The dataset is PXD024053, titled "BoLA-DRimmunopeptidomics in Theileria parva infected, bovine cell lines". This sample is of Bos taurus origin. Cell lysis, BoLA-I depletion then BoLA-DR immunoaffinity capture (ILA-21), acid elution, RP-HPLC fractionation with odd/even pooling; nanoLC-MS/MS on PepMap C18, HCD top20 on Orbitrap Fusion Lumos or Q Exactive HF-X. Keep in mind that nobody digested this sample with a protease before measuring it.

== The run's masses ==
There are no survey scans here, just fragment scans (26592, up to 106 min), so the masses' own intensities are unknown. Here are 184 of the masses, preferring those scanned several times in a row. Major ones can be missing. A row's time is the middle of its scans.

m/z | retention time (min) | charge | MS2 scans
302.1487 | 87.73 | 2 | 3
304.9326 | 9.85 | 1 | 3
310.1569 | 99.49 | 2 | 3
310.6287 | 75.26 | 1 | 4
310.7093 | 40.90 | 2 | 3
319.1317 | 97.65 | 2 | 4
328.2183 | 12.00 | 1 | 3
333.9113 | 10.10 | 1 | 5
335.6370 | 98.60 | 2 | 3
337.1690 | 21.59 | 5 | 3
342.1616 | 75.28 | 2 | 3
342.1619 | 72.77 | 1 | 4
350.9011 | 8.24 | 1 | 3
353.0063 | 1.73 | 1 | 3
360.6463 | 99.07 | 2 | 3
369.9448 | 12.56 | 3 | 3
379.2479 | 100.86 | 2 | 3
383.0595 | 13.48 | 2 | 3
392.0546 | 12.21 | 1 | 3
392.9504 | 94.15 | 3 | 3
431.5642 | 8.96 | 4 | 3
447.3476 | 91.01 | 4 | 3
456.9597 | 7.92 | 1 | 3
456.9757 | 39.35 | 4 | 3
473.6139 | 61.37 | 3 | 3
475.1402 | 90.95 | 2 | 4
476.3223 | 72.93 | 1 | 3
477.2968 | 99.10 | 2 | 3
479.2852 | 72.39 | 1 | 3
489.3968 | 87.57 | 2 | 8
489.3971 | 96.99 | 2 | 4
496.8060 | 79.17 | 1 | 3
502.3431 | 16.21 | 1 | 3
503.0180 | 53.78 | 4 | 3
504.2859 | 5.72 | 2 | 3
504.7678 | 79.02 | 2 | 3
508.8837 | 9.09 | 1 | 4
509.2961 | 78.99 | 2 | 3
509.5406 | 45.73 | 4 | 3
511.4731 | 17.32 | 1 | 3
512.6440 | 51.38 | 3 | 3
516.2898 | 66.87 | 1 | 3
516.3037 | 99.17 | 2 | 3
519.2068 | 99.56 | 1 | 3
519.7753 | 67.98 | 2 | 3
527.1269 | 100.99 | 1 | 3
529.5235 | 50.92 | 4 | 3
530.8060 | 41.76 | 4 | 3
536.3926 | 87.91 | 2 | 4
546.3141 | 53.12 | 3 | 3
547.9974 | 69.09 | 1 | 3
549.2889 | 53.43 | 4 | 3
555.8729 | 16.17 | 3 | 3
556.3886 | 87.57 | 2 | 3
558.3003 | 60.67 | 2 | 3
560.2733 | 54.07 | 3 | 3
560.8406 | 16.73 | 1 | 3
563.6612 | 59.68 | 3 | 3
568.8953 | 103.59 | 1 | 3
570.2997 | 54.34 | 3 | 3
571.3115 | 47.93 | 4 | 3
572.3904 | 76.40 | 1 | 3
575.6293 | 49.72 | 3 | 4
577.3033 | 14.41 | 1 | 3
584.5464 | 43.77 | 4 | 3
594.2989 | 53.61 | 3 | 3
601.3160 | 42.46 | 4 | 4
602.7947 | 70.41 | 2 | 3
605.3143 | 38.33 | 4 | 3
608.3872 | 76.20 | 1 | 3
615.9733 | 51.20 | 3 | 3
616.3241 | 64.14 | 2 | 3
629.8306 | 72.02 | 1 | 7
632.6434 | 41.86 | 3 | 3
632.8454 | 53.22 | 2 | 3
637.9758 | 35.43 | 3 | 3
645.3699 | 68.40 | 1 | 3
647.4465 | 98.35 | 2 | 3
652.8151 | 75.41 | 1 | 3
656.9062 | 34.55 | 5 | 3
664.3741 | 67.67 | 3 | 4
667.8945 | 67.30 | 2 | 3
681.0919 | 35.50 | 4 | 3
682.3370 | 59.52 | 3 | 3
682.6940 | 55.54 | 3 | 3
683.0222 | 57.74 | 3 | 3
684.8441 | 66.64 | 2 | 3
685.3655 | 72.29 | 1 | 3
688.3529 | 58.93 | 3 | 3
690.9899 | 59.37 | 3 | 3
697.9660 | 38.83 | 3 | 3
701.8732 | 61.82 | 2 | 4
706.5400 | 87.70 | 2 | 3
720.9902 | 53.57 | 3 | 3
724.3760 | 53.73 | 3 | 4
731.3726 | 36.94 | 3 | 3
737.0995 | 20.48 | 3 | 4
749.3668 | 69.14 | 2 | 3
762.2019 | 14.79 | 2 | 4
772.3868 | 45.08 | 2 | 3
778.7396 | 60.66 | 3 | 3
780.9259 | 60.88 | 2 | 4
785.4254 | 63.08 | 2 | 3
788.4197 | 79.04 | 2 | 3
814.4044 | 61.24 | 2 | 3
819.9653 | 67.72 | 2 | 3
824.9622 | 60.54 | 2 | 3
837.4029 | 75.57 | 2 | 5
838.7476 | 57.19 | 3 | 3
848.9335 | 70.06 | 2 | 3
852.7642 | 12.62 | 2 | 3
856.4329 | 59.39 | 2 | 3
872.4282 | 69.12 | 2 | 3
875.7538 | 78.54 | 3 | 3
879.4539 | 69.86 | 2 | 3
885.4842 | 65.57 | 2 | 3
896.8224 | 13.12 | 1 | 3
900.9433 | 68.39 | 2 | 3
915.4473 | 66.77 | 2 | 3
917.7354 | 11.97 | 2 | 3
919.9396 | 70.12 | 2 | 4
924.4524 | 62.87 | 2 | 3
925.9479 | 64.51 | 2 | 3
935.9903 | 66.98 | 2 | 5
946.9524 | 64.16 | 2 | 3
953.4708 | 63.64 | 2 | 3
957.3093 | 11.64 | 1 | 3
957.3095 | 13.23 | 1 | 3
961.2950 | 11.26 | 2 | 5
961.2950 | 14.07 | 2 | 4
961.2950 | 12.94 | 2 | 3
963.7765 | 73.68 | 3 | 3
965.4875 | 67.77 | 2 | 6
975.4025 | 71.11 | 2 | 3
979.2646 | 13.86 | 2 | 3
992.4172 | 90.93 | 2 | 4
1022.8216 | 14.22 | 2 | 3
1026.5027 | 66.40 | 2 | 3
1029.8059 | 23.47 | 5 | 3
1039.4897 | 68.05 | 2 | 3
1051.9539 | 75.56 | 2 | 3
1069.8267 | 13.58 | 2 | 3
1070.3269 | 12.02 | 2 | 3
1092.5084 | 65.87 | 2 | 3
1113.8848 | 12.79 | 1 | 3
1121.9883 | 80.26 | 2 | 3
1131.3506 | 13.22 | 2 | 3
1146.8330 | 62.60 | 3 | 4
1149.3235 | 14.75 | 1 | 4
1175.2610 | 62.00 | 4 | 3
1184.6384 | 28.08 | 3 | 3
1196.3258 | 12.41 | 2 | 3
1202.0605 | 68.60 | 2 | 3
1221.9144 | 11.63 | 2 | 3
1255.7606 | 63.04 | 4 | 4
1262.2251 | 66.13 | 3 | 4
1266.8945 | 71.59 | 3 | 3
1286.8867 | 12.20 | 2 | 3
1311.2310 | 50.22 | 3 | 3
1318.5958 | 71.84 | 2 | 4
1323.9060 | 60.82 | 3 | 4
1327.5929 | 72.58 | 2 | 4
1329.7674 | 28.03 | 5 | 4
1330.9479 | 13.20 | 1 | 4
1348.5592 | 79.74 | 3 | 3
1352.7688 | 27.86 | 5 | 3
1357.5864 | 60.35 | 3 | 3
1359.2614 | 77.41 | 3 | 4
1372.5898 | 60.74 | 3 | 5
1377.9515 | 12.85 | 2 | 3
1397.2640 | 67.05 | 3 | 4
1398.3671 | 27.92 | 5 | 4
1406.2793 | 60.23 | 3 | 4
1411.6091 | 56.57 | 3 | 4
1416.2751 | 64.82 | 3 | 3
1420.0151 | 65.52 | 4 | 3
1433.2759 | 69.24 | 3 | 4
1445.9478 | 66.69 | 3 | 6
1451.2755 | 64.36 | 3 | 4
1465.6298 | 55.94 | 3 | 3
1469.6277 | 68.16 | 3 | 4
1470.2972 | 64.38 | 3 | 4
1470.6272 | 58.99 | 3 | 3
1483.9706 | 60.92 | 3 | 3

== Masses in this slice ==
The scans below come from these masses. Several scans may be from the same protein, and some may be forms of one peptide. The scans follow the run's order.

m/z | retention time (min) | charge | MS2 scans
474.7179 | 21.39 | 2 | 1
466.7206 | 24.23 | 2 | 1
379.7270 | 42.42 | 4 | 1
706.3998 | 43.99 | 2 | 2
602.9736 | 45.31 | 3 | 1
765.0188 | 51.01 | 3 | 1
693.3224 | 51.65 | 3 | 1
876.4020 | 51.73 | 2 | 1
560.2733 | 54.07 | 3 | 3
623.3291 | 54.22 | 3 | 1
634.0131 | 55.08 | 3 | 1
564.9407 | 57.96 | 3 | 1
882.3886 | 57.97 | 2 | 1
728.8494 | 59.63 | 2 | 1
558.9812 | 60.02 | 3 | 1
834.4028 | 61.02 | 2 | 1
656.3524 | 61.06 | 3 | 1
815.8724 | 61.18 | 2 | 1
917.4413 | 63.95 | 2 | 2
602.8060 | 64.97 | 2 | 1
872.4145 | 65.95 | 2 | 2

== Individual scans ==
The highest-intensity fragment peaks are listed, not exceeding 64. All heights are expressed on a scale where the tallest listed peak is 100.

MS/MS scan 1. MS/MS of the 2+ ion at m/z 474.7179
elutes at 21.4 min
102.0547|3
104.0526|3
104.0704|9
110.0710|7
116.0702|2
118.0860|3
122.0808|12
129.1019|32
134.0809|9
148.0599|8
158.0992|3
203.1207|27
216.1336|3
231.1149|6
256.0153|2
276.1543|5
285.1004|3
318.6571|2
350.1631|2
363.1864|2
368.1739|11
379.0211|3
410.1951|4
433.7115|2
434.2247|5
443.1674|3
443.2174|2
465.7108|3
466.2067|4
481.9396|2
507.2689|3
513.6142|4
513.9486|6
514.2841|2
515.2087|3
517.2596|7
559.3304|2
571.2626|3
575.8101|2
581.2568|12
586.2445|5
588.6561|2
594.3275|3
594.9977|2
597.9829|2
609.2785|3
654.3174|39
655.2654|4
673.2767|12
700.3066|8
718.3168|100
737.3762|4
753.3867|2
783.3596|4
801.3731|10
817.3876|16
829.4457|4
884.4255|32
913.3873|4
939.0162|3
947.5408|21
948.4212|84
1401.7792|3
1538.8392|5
Interpreted peaks:
ion	m/z
y1 +E	148.0599
y2 +K	276.1543
y3 +S	363.1864
y4 +A	434.2247
y5 +M[+15.9949]	581.2568
y6 +H	718.3168
y7 +V	817.3876
b2 +MV	231.1149
b3 +H	368.1739
b4 +M[+15.9949]	515.2087
b5 +A	586.2445
b6 +S	673.2767
b7 +K	801.3731
y5-CH4SO	517.2596
y6-CH4SO	654.3174
y6-H2O	700.3066
y7-CH4SO	753.3867
b3-H2O	350.1631
b6-CH4SO	609.2785
b6-H2O	655.2654
b7-CH4SO	737.3762
b7-H2O	783.3596
a2	203.1207
precursor-H2O++	465.7108
precursor-NH3++	466.2067
precursor	948.4212
int SK	216.1336
int HM[+15.9949]	285.1004
int HM[+15.9949]AS	443.1674
immonium E	102.0547
immonium M	104.0526
immonium H	110.0710
Match: MVHM[+15.9949]ASKE, 99%

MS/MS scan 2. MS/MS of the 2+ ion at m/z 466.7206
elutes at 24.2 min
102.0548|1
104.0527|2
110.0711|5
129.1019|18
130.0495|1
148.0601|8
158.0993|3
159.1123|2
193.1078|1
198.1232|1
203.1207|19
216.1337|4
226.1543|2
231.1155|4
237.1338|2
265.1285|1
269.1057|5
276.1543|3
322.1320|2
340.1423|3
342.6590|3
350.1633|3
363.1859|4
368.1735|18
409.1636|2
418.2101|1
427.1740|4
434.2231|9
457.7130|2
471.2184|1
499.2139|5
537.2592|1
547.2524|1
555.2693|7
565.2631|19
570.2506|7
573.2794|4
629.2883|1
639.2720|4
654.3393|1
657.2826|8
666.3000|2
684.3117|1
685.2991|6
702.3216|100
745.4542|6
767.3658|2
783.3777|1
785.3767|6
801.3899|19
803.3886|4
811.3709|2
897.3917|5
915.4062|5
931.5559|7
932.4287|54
Relative to scan 1, this peptide measures about 15.99 Da lighter. Recurring here: that scan's b2, b3, y1, y2, y3 and y4. Moved by the same mass: scan 1's b4 to 499.2139, b5 to 570.2506, b6 to 657.2826, b7 to 785.3767, y5 to 565.2631.
Interpreted peaks:
ion	m/z
y1 +E	148.0601
y2 +K	276.1543
y3 +S	363.1859
y4 +A	434.2231
y5 +M	565.2631
y6 +H	702.3216
y7 +V	801.3899
b2 +MV	231.1155
b3 +H	368.1735
b4 +M	499.2139
b5 +A	570.2506
b6 +S	657.2826
b7 +K	785.3767
y1-H2O	130.0495
y5-H2O	547.2524
y6-H2O	684.3117
y6-NH3	685.2991
y6-H2O++	342.6590
y7-H2O	783.3777
b3-H2O	350.1633
b6-H2O	639.2720
b7-H2O	767.3658
a2	203.1207
a4	471.2184
a6	629.2883
precursor-H2O++	457.7130
precursor	932.4287
int SK-H2O	198.1232
int SK	216.1337
int VH	237.1338
int HM	269.1057
int HMA	340.1423
int MASK	418.2101
int HMAS	427.1740
immonium E	102.0548
immonium M	104.0527
immonium H	110.0711
Match: MVHMASKE, 98%

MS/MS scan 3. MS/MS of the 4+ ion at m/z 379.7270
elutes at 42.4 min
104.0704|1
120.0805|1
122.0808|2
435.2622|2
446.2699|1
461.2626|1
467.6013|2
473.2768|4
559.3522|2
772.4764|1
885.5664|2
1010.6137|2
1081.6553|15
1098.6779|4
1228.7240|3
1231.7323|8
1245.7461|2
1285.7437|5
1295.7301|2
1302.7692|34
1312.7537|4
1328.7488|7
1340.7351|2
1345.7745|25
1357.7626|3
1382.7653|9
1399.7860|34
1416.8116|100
Interpreted peaks:
ion	m/z
y4	446.2699
y5 +L	559.3522
y7 +GR	772.4764
y8 +I	885.5664
y10 +GR	1098.6779
y11 +F	1245.7461
y12 +G	1302.7692
y13 +N	1416.8116
y10-NH3	1081.6553
y11-NH3	1228.7240
y12-NH3	1285.7437
y13-NH3	1399.7860
immonium F	120.0805
Match: VNGFGRIGRLVTRA, 99%

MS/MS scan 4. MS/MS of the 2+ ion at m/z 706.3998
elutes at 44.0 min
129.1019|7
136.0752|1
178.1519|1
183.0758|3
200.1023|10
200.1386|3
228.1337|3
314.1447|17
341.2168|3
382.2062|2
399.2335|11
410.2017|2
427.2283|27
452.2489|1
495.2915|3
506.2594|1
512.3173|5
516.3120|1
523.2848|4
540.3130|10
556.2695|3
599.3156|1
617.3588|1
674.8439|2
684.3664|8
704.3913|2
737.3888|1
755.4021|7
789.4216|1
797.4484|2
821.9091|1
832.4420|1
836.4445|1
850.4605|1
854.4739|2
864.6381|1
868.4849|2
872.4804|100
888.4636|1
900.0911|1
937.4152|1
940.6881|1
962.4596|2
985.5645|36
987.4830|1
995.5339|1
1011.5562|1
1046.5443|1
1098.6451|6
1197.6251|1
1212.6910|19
Interpreted peaks:
ion	m/z
y6	516.3120
y7 +T	617.3588
y8 +S	704.3913
y10 +PA	872.4804
y11 +I	985.5645
y12 +I	1098.6451
y13 +N	1212.6910
b2 +AQ	200.1023
b3 +N	314.1447
b4 +I	427.2283
b5 +I	540.3130
y10-H2O	854.4739
b2-NH3	183.0758
b4-NH3	410.2017
b5-NH3	523.2848
a4	399.2335
a5	512.3173
int AK	200.1386
int NI	228.1337
int NII	341.2168
Match: AQNIIPASTGAAKAV, 99%

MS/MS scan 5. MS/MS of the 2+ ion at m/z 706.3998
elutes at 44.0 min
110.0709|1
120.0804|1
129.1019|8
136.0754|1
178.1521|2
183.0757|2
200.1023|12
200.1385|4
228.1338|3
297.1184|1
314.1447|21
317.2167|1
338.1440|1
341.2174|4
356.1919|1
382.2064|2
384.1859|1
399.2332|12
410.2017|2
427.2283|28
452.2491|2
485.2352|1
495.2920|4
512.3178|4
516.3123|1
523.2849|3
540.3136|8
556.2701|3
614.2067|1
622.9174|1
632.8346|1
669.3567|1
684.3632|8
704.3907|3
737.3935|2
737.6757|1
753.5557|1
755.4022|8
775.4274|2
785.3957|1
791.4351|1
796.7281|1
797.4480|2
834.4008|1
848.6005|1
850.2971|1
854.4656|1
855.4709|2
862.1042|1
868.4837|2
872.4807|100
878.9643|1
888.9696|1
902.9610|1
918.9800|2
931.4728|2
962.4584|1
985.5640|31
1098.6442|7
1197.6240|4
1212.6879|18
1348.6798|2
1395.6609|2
Same precursor as scan 4 and at about the same time. Recurring here: scan 4's b4, b5, y6, y8, y10, y11, y12 and y13.
Interpreted peaks:
ion	m/z
y3 +KAV	317.2167
y6 +GAA	516.3123
y8 +ST	704.3907
y9 +A	775.4274
y10 +P	872.4807
y11 +I	985.5640
y12 +I	1098.6442
y13 +N	1212.6879
b2 +AQ	200.1023
b3 +N	314.1447
b4 +I	427.2283
b5 +I	540.3136
y10-H2O	854.4656
b2-NH3	183.0757
b3-NH3	297.1184
b4-NH3	410.2017
b5-NH3	523.2849
a4	399.2332
a5	512.3178
int AK	200.1385
int NI	228.1338
int NII	341.2174
int QNI	356.1919
int PASTGA	485.2352
Match: AQNIIPASTGAAKAV, 99%

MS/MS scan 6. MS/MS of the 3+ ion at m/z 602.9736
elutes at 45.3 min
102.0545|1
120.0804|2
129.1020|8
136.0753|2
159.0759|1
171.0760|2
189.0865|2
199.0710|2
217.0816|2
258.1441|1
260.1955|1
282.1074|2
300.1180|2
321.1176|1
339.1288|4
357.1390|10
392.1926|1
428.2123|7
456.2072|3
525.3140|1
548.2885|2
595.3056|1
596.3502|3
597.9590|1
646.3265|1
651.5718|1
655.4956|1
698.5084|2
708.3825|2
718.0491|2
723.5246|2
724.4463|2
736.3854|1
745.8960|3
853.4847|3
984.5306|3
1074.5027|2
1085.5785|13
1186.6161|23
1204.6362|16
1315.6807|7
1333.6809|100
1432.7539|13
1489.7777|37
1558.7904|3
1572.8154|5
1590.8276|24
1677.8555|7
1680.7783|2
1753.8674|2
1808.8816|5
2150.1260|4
Interpreted peaks:
ion	m/z
y2 +LK	260.1955
y5 +GAH	525.3140
y6 +A	596.3502
y7 +K	724.4463
y8 +E	853.4847
y9 +M	984.5306
y10 +T	1085.5785
y11 +T	1186.6161
y12 +F	1333.6809
y13 +V	1432.7539
y14 +G	1489.7777
y15 +T	1590.8276
y16 +S	1677.8555
b2 +ES	217.0816
y1-H2O	129.1020
y12-H2O	1315.6807
y14-H2O++	736.3854
y15-H2O	1572.8154
b2-H2O	199.0710
b3-H2O	300.1180
b4-H2O	357.1390
b5-H2O	456.2072
a1	102.0545
a2	189.0865
int TG	159.0759
int EK	258.1441
immonium F	120.0804
Match: ESTGVFTTMEKAGAHLK, 99%

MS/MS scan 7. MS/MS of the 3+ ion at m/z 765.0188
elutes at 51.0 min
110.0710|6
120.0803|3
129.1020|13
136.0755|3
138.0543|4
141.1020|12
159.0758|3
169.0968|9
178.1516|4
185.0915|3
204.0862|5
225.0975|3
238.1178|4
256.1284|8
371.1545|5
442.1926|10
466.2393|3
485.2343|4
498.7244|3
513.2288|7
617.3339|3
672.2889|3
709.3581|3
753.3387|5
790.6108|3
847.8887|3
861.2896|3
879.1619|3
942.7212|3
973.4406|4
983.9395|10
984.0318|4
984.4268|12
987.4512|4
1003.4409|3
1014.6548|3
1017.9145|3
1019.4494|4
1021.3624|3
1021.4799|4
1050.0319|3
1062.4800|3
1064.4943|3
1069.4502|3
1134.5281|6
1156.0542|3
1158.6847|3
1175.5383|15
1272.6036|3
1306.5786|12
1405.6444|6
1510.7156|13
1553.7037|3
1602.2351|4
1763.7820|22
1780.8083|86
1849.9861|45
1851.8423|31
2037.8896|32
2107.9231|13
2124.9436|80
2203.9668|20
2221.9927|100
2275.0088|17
Interpreted peaks:
ion	m/z
y8	1019.4494
y11 +MGV	1306.5786
y12 +V	1405.6444
y15 +PMF	1780.8083
y16 +A	1851.8423
y17++ +D	983.9395
y18 +A	2037.8896
y19 +S	2124.9436
y20 +P	2221.9927
b2 +AP	169.0968
b3 +S	256.1284
b5 +AD	442.1926
b6 +A	513.2288
b10	987.4512
b18++	973.4406
y15-NH3	1763.7820
y19-NH3	2107.9231
y20-H2O	2203.9668
b3-H2O	238.1178
a2	141.1020
a6	485.2343
int SA	159.0758
int PS	185.0915
int PSAD	371.1545
immonium H	110.0710
immonium F	120.0803
immonium Y	136.0755
Match: APSADAPMFVMGVNHEKYNNT, 99%

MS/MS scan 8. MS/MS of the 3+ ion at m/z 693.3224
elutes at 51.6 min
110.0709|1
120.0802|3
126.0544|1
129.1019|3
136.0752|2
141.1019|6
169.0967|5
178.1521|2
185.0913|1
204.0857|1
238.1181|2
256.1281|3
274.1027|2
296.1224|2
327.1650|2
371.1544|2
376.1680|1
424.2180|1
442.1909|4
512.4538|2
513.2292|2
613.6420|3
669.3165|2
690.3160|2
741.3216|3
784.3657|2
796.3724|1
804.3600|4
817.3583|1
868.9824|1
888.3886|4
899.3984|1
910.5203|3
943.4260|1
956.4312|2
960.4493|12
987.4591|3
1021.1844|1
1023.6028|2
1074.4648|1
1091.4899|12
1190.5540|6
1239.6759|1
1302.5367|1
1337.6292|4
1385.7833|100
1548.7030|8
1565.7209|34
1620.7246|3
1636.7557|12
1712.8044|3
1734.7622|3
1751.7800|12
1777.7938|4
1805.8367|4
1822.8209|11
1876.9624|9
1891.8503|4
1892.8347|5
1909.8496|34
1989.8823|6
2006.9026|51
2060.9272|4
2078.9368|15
Relative to scan 7, the neutral mass is about 215.09 Da lighter. The peaks in common include that scan's b2, b3, b5, b6 and b10. Moved by the same mass: that scan's y8 to 804.3600 (y6 here), y11 to 1091.4899 (y9 here), y12 to 1190.5540 (y10 here), y15 to 1565.7209 (y13 here), y16 to 1636.7557 (y14 here).
Interpreted peaks:
ion	m/z
y2 +YN	296.1224
y3 +K	424.2180
y5 +HE	690.3160
y6 +N	804.3600
y8 +GV	960.4493
y9 +M	1091.4899
y10 +V	1190.5540
y11 +F	1337.6292
y11++	669.3165
y13 +PM	1565.7209
y14 +A	1636.7557
y15 +D	1751.7800
y16 +A	1822.8209
y17 +S	1909.8496
y18 +P	2006.9026
b2 +AP	169.0967
b3 +S	256.1281
b4 +A	327.1650
b5 +D	442.1909
b6 +A	513.2292
b8 +PM	741.3216
b9 +F	888.3886
b10 +V	987.4591
y8-NH3	943.4260
y9-NH3	1074.4648
y13-NH3	1548.7030
y15-NH3	1734.7622
y17-H2O	1891.8503
y17-NH3	1892.8347
y18-NH3	1989.8823
b3-H2O	238.1181
a2	141.1019
int PS	185.0913
int SAD	274.1027
int PSAD	371.1544
int PMF	376.1680
immonium H	110.0709
immonium F	120.0802
immonium Y	136.0752
Match: APSADAPMFVMGVNHEKYN, 99%

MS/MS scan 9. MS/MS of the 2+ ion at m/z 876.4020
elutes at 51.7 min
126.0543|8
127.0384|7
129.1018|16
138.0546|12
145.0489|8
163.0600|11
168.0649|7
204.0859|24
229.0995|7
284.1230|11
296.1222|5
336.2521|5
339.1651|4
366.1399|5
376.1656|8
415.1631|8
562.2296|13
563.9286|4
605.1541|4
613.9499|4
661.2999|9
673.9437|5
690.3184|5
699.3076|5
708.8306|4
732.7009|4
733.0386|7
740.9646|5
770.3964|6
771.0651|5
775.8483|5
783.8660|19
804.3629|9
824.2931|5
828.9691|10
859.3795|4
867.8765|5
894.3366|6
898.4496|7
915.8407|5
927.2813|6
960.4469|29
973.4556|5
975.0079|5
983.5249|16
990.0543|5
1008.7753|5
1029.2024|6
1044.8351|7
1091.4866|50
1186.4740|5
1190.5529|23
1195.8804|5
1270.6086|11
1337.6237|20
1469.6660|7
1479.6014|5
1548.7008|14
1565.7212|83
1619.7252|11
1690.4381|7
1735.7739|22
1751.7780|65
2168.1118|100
Against scan 8, this peptide measures about 326.16 Da lighter. The peaks in common include scan 8's y2, y5, y6, y8, y9, y10, y11 and y13. Shifted by that mass: that scan's b8 to 415.1631 (b4 here), b9 to 562.2296 (b5 here), b10 to 661.2999 (b6 here).
Interpreted peaks:
ion	m/z
y2 +YN	296.1222
y5 +HEK	690.3184
y6 +N	804.3629
y8 +GV	960.4469
y9 +M	1091.4866
y10 +V	1190.5529
y11 +F	1337.6237
y13 +PM	1565.7212
b3 +DAP	284.1230
b4 +M	415.1631
b5 +F	562.2296
b6 +V	661.2999
b14	1619.7252
y13-NH3	1548.7008
precursor-NH3++	867.8765
precursor	1751.7780
int PMF	376.1656
Match: DAPMFVMGVNHEKYN, 99%

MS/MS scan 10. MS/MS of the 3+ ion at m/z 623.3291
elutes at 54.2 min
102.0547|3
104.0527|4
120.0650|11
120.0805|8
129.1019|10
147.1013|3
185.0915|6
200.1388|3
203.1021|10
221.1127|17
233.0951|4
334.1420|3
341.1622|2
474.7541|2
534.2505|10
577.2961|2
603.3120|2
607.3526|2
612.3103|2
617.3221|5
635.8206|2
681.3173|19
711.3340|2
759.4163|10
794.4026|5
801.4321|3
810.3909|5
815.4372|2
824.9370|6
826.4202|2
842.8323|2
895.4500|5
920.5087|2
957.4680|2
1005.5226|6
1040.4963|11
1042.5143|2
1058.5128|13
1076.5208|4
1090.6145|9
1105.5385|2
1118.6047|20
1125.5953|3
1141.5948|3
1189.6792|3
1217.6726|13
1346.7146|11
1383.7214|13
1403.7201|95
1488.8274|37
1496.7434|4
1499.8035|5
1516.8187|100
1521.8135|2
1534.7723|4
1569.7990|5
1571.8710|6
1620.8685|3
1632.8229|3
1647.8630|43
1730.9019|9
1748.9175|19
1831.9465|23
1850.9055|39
Interpreted peaks:
ion	m/z
y1 +T	120.0650
y2 +T	221.1127
b2 +AK	200.1388
b7	801.4321
b8++ +F	474.7541
b9 +G	1005.5226
b10 +I	1118.6047
b11 +V	1217.6726
b12 +E	1346.7146
b14 +GL	1516.8187
b15 +M	1647.8630
b16 +T	1748.9175
y1-H2O	102.0547
y2-H2O	203.1021
y3-H2O	334.1420
b14-NH3	1499.8035
b16-H2O	1730.9019
a10	1090.6145
a11	1189.6792
a14	1488.8274
precursor-H2O+++	617.3221
int MT	233.0951
immonium M	104.0527
immonium F	120.0805
Match: AKVIHDHFGIVEGLMTT, 99%

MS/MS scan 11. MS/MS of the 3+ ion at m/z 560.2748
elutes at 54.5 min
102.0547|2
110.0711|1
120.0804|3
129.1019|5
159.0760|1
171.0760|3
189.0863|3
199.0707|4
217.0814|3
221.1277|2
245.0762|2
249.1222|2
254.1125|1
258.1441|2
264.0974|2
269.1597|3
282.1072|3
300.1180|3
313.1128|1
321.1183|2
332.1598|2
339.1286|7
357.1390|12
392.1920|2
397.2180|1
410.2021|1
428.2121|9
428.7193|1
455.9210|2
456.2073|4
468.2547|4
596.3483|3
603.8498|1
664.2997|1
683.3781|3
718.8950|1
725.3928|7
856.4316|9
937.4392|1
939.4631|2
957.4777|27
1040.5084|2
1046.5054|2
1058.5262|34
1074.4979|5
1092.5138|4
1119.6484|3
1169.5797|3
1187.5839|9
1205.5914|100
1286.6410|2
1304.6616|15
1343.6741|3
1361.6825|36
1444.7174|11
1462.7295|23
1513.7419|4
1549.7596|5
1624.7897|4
Compared with scan 6, the neutral mass is about 128.10 Da lighter. Recurring here: scan 6's b2. Shifted by that mass: that scan's y5 to 397.2180 (y4 here), y6 to 468.2547 (y5 here), y7 to 596.3483 (y6 here), y8 to 725.3928 (y7 here), y9 to 856.4316 (y8 here).
Interpreted peaks:
ion	m/z
y2 +HL	269.1597
y4 +GA	397.2180
y5 +A	468.2547
y6 +K	596.3483
y7 +E	725.3928
y8 +M	856.4316
y8++	428.7193
y9 +T	957.4777
y10 +T	1058.5262
y11 +F	1205.5914
y12 +V	1304.6616
y13 +G	1361.6825
y14 +T	1462.7295
y15 +S	1549.7596
b2 +ES	217.0814
y9-H2O	939.4631
y10-H2O	1040.5084
y11-H2O	1187.5839
y12-H2O	1286.6410
y13-H2O	1343.6741
y14-H2O	1444.7174
b2-H2O	199.0707
b3-H2O	300.1180
b4-H2O	357.1390
b5-H2O	456.2073
a1	102.0547
a2	189.0863
int TG	159.0760
int FT-CO	221.1277
int FT	249.1222
int EK	258.1441
immonium H	110.0711
immonium F	120.0804
Match: ESTGVFTTMEKAGAHL, 99%

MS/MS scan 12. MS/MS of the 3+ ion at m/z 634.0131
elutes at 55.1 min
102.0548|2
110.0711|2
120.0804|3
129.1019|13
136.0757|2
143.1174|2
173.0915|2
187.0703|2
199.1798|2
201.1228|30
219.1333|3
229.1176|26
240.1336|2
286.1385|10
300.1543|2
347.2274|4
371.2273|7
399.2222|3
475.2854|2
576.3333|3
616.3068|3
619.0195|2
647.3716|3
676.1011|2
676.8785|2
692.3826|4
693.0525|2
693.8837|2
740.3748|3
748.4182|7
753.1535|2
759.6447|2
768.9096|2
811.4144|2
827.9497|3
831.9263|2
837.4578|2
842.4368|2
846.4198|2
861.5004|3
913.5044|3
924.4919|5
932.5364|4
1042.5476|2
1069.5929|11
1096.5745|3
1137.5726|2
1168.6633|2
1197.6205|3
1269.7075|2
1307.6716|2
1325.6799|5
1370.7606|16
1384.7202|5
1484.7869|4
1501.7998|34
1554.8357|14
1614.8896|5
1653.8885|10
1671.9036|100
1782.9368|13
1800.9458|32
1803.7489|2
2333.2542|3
Interpreted peaks:
ion	m/z
y2 +TV	219.1333
y3 +K	347.2274
y4 +Q	475.2854
y5 +T	576.3333
y6 +A	647.3716
y7 +T	748.4182
y8 +I	861.5004
y9 +A	932.5364
y10 +H	1069.5929
y11 +V	1168.6633
y12 +T	1269.7075
y13 +T	1370.7606
y14 +M	1501.7998
y15 +L	1614.8896
y16 +G	1671.9036
y17 +E	1800.9458
b2 +VE	229.1176
b3 +G	286.1385
b4 +L	399.2222
b17	1782.9368
y13-H2O++	676.8785
y16-H2O	1653.8885
y16-NH3++	827.9497
a2	201.1228
a4	371.2273
int TA	173.0915
int EG	187.0703
int EGL	300.1543
immonium E	102.0548
immonium H	110.0711
Match: VEGLMTTVHAITATQKTV, 99%

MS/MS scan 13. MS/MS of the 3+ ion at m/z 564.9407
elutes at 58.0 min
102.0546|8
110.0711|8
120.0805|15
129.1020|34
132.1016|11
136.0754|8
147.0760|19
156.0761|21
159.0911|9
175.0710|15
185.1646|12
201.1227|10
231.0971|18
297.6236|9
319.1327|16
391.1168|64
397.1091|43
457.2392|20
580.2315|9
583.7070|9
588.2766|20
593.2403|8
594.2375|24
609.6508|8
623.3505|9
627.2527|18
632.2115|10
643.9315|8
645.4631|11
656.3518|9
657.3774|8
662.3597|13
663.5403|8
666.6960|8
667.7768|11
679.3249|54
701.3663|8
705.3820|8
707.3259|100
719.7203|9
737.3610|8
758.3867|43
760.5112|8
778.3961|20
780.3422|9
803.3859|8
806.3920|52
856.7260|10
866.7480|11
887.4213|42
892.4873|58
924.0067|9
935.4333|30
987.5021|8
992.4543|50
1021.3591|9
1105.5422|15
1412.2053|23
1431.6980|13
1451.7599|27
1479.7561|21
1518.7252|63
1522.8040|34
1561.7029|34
Interpreted peaks:
ion	m/z
y1 +H	156.0761
y4 +TTV	457.2392
y5 +M	588.2766
y6 +L	701.3663
y7 +G	758.3867
y8 +E	887.4213
b5	594.2375
b5++	297.6236
b6 +I	707.3259
b7 +V	806.3920
b8 +E	935.4333
b9 +G	992.4543
b10 +L	1105.5422
a6	679.3249
a7	778.3961
immonium E	102.0546
immonium H	110.0711
immonium F	120.0805
Match: HDHFGIVEGLMTTVH, 90%

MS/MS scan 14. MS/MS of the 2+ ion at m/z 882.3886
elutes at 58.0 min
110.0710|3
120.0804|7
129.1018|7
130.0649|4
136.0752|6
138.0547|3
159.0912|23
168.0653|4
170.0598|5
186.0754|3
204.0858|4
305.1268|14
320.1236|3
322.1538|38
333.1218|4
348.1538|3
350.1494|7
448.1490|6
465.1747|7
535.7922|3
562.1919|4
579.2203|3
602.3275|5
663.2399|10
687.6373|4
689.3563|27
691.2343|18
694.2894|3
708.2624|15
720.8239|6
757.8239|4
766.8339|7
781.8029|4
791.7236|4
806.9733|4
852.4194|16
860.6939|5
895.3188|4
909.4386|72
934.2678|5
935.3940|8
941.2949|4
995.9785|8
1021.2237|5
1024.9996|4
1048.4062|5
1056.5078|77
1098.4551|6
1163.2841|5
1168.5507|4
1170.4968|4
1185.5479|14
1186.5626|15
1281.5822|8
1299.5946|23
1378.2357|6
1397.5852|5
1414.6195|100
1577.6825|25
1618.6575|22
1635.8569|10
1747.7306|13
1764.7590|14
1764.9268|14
Interpreted peaks:
ion	m/z
y5	602.3275
y6 +S	689.3563
y7 +Y	852.4194
y8 +G	909.4386
y9 +F	1056.5078
y10 +E	1185.5479
y11 +N	1299.5946
y12 +D	1414.6195
y13 +Y	1577.6825
b2 +WY	350.1494
b3 +D	465.1747
b4 +N	579.2203
b5 +E	708.2624
y11-H2O	1281.5822
y12-NH3	1397.5852
b4-NH3	562.1919
b5-NH3	691.2343
b7-NH3	895.3188
b12-NH3++	757.8239
a2	322.1538
immonium F	120.0804
immonium Y	136.0752
immonium W	159.0912
Match: WYDNEFGYSNRVVD, 99%

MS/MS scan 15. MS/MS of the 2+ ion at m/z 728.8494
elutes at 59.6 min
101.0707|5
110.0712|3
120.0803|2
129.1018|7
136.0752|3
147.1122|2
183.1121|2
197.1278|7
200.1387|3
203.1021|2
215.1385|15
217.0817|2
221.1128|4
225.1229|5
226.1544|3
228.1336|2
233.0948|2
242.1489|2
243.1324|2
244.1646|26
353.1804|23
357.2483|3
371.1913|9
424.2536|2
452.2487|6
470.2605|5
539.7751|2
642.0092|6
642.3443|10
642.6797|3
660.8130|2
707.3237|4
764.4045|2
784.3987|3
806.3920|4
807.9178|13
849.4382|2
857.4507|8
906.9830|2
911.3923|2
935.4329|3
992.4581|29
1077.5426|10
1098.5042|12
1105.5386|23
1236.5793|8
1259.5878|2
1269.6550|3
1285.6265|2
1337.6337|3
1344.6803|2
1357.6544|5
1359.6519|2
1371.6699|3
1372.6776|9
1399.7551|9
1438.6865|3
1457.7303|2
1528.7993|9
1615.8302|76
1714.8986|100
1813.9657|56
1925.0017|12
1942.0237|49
Compared with scan 13, this peptide measures about 236.12 Da lighter. Recurring here: that scan's b6, b7, b8, b9 and b10.
Interpreted peaks:
ion	m/z
y2 +TT	221.1128
b6	707.3237
b7 +V	806.3920
b8 +E	935.4329
b9 +G	992.4581
b10 +L	1105.5386
b11 +M	1236.5793
b12 +T	1337.6337
y2-H2O	203.1021
a10	1077.5426
immonium H	110.0712
immonium F	120.0803
Match: HDHFGIVEGLMTT, 90%

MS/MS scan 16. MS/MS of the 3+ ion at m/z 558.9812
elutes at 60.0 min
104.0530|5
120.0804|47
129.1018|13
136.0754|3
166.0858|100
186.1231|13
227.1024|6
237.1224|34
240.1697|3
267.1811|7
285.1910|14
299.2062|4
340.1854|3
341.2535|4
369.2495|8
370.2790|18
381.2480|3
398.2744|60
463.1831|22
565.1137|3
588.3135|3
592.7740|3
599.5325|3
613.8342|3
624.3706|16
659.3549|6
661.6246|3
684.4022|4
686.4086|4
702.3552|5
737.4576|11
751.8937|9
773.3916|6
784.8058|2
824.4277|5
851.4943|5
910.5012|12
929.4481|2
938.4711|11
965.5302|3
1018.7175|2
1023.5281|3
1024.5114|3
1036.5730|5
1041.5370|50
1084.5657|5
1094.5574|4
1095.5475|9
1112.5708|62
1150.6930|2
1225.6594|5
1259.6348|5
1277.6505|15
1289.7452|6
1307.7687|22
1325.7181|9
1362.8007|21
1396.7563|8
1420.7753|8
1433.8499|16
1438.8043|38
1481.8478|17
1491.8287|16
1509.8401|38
Interpreted peaks:
ion	m/z
y1 +F	166.0858
y2 +A	237.1224
y8	824.4277
y9 +N	938.4711
y12 +PEL	1277.6505
b2 +GK	186.1231
b3 +V	285.1910
b4 +I	398.2744
b6 +PE	624.3706
b7 +L	737.4576
b8 +N	851.4943
b13	1307.7687
b14 +M	1438.8043
b15 +A	1509.8401
y12-H2O	1259.6348
b3-H2O	267.1811
b4-NH3	381.2480
b13-H2O	1289.7452
b15-H2O	1491.8287
a4	370.2790
a15	1481.8478
int PE	227.1024
int GKL	299.2062
int IPE	340.1854
int KVI	341.2535
immonium M	104.0530
immonium F	120.0804
Match: GKVIPELNGKLTGMAF, 99%

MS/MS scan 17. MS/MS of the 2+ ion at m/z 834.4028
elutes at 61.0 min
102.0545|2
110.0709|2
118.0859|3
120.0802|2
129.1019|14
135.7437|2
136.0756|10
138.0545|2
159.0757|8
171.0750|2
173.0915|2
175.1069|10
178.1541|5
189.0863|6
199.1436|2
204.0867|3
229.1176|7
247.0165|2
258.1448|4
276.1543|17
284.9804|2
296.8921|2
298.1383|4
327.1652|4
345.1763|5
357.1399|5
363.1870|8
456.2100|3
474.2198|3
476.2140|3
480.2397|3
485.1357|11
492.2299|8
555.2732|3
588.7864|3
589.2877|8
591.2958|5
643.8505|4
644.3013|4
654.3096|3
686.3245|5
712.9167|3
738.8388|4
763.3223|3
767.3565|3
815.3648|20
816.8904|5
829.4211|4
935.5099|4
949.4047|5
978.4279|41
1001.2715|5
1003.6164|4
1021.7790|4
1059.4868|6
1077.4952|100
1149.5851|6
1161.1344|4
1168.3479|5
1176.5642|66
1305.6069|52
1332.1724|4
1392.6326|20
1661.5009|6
Interpreted peaks:
ion	m/z
y1 +V	118.0859
y2 +G	175.1069
y3 +T	276.1543
y4 +S	363.1870
y5 +E	492.2299
y6 +V	591.2958
b7	686.3245
b8 +E	815.3648
b9 +Y	978.4279
b10 +V	1077.4952
b11 +V	1176.5642
b11++	588.7864
b12 +E	1305.6069
b13 +S	1392.6326
y3-H2O	258.1448
y4-H2O	345.1763
y5-H2O	474.2198
b10-H2O	1059.4868
b12-H2O++	644.3013
b14-NH3++	738.8388
int TG	159.0757
int ST-H2O	171.0750
int ST	189.0863
int VV	199.1436
int VE	229.1176
immonium E	102.0545
immonium Y	136.0756
Match: KWGDAGAEYVVESTGV, 99%

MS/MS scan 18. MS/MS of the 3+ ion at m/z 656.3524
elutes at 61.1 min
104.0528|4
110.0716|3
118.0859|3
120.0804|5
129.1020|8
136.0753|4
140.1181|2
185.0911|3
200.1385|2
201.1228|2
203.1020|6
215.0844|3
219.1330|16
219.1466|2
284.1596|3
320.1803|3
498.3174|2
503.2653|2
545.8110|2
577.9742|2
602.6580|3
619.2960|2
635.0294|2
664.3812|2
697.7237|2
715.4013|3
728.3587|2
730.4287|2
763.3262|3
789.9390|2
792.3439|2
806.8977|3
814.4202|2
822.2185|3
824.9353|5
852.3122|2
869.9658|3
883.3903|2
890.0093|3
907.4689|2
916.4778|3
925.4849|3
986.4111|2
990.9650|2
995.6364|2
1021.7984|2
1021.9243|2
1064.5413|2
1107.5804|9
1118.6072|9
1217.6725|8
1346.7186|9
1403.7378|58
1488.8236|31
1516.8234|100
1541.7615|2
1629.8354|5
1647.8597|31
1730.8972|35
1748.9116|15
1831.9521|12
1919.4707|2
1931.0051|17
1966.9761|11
Compared with scan 10, this peptide measures about 99.07 Da heavier. The peaks in common include that scan's b2, b10, b11, b12, b14, b15 and b16. Shifted by that mass: that scan's y1 to 219.1330 (y2 here), y2 to 320.1803 (y3 here).
Interpreted peaks:
ion	m/z
y1 +V	118.0859
y2 +T	219.1330
y3 +T	320.1803
b2 +AK	200.1385
b6	664.3812
b9++ +HFG	503.2653
b10 +I	1118.6072
b11 +V	1217.6725
b12 +E	1346.7186
b13 +G	1403.7378
b14 +L	1516.8234
b15 +M	1647.8597
b16 +T	1748.9116
b17++ +T	925.4849
y2-H2O	201.1228
b16-H2O	1730.8972
b17-H2O	1831.9521
b17-H2O++	916.4778
a14	1488.8236
int TT-H2O	185.0911
int TT	203.1020
immonium M	104.0528
immonium H	110.0716
immonium F	120.0804
Match: AKVIHDHFGIVEGLMTTV, 99%

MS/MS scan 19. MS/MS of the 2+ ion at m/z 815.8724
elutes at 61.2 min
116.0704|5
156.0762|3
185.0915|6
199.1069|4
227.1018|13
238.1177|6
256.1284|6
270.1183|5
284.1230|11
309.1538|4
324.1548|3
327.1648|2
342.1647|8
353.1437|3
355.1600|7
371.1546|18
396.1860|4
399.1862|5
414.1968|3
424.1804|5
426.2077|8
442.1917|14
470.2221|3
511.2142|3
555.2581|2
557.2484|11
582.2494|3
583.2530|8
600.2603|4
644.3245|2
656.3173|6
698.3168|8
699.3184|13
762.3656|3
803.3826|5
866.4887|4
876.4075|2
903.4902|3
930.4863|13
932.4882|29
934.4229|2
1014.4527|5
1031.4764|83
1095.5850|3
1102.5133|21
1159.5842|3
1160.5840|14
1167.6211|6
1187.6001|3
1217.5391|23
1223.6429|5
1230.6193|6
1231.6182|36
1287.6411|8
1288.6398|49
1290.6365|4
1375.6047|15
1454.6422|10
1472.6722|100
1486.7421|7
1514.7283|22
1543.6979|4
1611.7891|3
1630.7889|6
Interpreted peaks:
ion	m/z
y1 +H	156.0762
y2 +N	270.1183
y4 +GV	426.2077
y5 +M	557.2484
y6 +V	656.3173
y7 +F	803.3826
y8 +M	934.4229
y9 +P	1031.4764
y10 +A	1102.5133
y11 +D	1217.5391
y13 +SA	1375.6047
y14 +P	1472.6722
y15 +A	1543.6979
b3 +SAP	256.1284
b5 +SA	414.1968
b7 +DA	600.2603
y9-NH3	1014.4527
y14-H2O	1454.6422
b3-H2O	238.1177
b5-H2O	396.1860
b6-H2O	511.2142
b7-H2O	582.2494
int PS	185.0915
int DAP	284.1230
int APSA	327.1648
int ADAP	355.1600
int PSAD	371.1546
int PSADA	442.1917
Match: SAPSADAPMFVMGVNH, 98%
Apparently also in the isolation window: TPM[+15.9949]LMRALPMAGPEP, charge 2, m/z 814.40; its peaks: y1 116.0704, b2 199.1069, y3 342.1647, y4 399.1862, y5 470.2221, y7 698.3168, b8 930.4863

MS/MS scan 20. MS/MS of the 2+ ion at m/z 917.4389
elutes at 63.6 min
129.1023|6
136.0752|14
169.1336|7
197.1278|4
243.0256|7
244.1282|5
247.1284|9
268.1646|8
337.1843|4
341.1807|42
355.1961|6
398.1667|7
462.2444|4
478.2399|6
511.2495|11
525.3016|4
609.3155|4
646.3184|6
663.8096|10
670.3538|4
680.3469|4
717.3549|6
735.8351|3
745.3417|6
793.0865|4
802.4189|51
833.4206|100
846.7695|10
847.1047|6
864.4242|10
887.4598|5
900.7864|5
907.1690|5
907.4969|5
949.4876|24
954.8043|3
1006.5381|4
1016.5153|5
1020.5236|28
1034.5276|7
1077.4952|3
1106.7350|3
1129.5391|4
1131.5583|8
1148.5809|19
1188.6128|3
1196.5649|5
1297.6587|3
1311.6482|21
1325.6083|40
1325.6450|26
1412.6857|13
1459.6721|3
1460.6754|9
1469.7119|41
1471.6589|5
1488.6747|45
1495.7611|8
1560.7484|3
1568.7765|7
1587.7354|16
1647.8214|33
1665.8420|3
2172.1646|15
Interpreted peaks:
ion	m/z
y2 +VE	247.1284
b4	398.1667
b5 +I	511.2495
b12	1196.5649
b13 +E	1325.6083
b14 +Y	1488.6747
b15 +V	1587.7354
b14-H2O++	735.8351
a14	1460.6754
immonium Y	136.0752
Match: DPANIKWGDAGAEYVVE, 90%

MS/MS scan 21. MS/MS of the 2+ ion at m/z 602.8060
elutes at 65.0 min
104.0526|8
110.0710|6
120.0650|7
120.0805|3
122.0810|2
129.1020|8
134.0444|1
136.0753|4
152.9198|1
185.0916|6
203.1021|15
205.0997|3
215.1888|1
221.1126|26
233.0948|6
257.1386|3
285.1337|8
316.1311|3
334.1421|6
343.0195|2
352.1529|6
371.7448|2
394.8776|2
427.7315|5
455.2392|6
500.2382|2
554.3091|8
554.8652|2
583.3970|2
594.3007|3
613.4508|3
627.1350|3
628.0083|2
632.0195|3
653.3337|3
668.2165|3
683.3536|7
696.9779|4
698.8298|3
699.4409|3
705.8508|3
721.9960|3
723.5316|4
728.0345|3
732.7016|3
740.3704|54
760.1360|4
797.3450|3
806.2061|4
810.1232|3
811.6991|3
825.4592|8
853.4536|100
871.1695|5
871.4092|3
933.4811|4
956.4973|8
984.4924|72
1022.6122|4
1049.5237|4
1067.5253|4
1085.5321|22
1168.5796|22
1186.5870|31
Relative to scan 15, the neutral mass is about 252.09 Da lighter. The peaks in common include scan 15's y2. Shifted by that mass: that scan's b6 to 455.2392 (b4 here), b7 to 554.3091 (b5 here), b8 to 683.3536 (b6 here), b9 to 740.3704 (b7 here), b10 to 853.4536 (b8 here).
Interpreted peaks:
ion	m/z
y1 +T	120.0650
y2 +T	221.1126
y3 +M	352.1529
b2 +HF	285.1337
b4 +GI	455.2392
b5 +V	554.3091
b6 +E	683.3536
b7 +G	740.3704
b8 +L	853.4536
b9 +M	984.4924
b10 +T	1085.5321
y2-H2O	203.1021
y3-H2O	334.1421
y10-H2O	1049.5237
a2	257.1386
a8	825.4592
a9	956.4973
int MT-CO	205.0997
int MT	233.0948
immonium M	104.0526
immonium H	110.0710
immonium F	120.0805
Match: HFGIVEGLMTT, 99%

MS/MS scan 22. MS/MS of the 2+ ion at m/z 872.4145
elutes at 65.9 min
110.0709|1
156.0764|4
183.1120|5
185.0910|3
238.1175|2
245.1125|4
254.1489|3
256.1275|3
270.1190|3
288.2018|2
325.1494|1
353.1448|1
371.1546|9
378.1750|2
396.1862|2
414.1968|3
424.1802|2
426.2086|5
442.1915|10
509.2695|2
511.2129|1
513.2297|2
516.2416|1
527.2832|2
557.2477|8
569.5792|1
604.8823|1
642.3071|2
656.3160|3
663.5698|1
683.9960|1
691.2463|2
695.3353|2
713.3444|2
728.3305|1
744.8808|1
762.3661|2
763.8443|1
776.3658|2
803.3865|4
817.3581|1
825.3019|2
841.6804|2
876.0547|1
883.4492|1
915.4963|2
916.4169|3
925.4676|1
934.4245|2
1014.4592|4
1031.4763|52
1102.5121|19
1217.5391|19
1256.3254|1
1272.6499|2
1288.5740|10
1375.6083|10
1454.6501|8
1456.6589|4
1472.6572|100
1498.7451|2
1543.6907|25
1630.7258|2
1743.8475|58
Compared with scan 19, the neutral mass is about 113.08 Da heavier. The peaks in common include scan 19's y7, y8, y9, y10, y11, y13, y14 and y15. Shifted by that mass: scan 19's b5 to 527.2832 (b6 here), b7 to 713.3444 (b8 here).
Interpreted peaks:
ion	m/z
y1 +H	156.0764
y2 +N	270.1190
y4 +GV	426.2086
y5 +M	557.2477
y6 +V	656.3160
y7 +F	803.3865
y8 +M	934.4245
y9 +P	1031.4763
y9++	516.2416
y10 +A	1102.5121
y11 +D	1217.5391
y12 +A	1288.5740
y13 +S	1375.6083
y14 +P	1472.6572
y15 +A	1543.6907
y16 +S	1630.7258
b6	527.2832
b7 +D	642.3071
b8 +A	713.3444
y9-NH3	1014.4592
y14-H2O	1454.6501
y15-NH3++	763.8443
b2-H2O	183.1120
b3-H2O	254.1489
b6-H2O	509.2695
b8-H2O	695.3353
int PS	185.0910
int SAP-H2O	238.1175
int SAP	256.1275
int PSAD	371.1546
int PSADA	442.1915
immonium H	110.0709
Match: ISAPSADAPMFVMGVNH, 99%

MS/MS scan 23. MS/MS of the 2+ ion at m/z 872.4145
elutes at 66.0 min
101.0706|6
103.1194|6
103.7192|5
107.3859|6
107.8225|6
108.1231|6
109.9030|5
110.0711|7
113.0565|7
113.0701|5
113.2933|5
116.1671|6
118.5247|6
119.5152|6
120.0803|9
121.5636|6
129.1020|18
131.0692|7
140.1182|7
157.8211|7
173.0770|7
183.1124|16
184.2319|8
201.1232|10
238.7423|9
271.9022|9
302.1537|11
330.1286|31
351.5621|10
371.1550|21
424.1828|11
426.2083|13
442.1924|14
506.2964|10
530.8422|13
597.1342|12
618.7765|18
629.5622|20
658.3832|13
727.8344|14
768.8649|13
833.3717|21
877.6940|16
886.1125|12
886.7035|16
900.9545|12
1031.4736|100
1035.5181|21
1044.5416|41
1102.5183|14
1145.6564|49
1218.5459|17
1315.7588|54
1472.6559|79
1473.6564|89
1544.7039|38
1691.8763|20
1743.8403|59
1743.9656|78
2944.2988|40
The same precursor as scan 22 and at about the same time. Shared peaks include that scan's y4, y9, y10 and y14.
Interpreted peaks:
ion	m/z
y4	426.2083
y9	1031.4736
y10 +A	1102.5183
y14	1472.6559
b2 +IS	201.1232
y14-H2O++	727.8344
b2-H2O	183.1124
int PSAD	371.1550
int PSADA	442.1924
immonium H	110.0711
immonium F	120.0803
y14 isotope	1473.6564
Match: ISAPSADAPMFVMGVNH, 90%

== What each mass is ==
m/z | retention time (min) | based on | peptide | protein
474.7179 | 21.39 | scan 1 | MVHM[+15.9949]ASKE | GAPDH
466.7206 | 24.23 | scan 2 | MVHMASKE | GAPDH
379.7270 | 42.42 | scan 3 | VNGFGRIGRLVTRA | GAPDH
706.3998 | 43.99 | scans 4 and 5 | AQNIIPASTGAAKAV | GAPDH
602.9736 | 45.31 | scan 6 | ESTGVFTTMEKAGAHLK | GAPDH
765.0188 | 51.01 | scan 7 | APSADAPMFVMGVNHEKYNNT | GAPDH
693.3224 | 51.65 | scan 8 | APSADAPMFVMGVNHEKYN | GAPDH
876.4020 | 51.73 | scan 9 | DAPMFVMGVNHEKYN | GAPDH
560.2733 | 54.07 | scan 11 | ESTGVFTTMEKAGAHL | GAPDH
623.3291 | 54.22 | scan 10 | AKVIHDHFGIVEGLMTT | GAPDH
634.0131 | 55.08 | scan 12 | VEGLMTTVHAITATQKTV | GAPDH
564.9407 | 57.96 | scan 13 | HDHFGIVEGLMTTVH | GAPDH
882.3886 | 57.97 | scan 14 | WYDNEFGYSNRVVD | GAPDH
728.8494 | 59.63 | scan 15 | HDHFGIVEGLMTT | GAPDH
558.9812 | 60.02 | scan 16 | GKVIPELNGKLTGMAF | GAPDH
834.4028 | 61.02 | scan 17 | KWGDAGAEYVVESTGV | GAPDH
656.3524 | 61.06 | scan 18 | AKVIHDHFGIVEGLMTTV | GAPDH
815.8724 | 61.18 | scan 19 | SAPSADAPMFVMGVNH | GAPDH
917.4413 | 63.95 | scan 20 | DPANIKWGDAGAEYVVE | GAPDH
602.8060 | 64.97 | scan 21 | HFGIVEGLMTT | GAPDH
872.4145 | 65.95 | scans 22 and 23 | ISAPSADAPMFVMGVNH | GAPDH

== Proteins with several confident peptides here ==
- Scans 1, 2, 3, 4, 5, 6, 7, 8, 9, 10, 11, 12, 13, 14, 15, 16, 17, 18, 19, 20, 21, 22 and 23: 20 peptides of Glyceraldehyde-3-phosphate dehydrogenase (GAPDH, P10096). These scans cover residues 6-19, 79-111, 119-141, 159-186, 201-231, 311-324 and 326-333 of its 333 residues.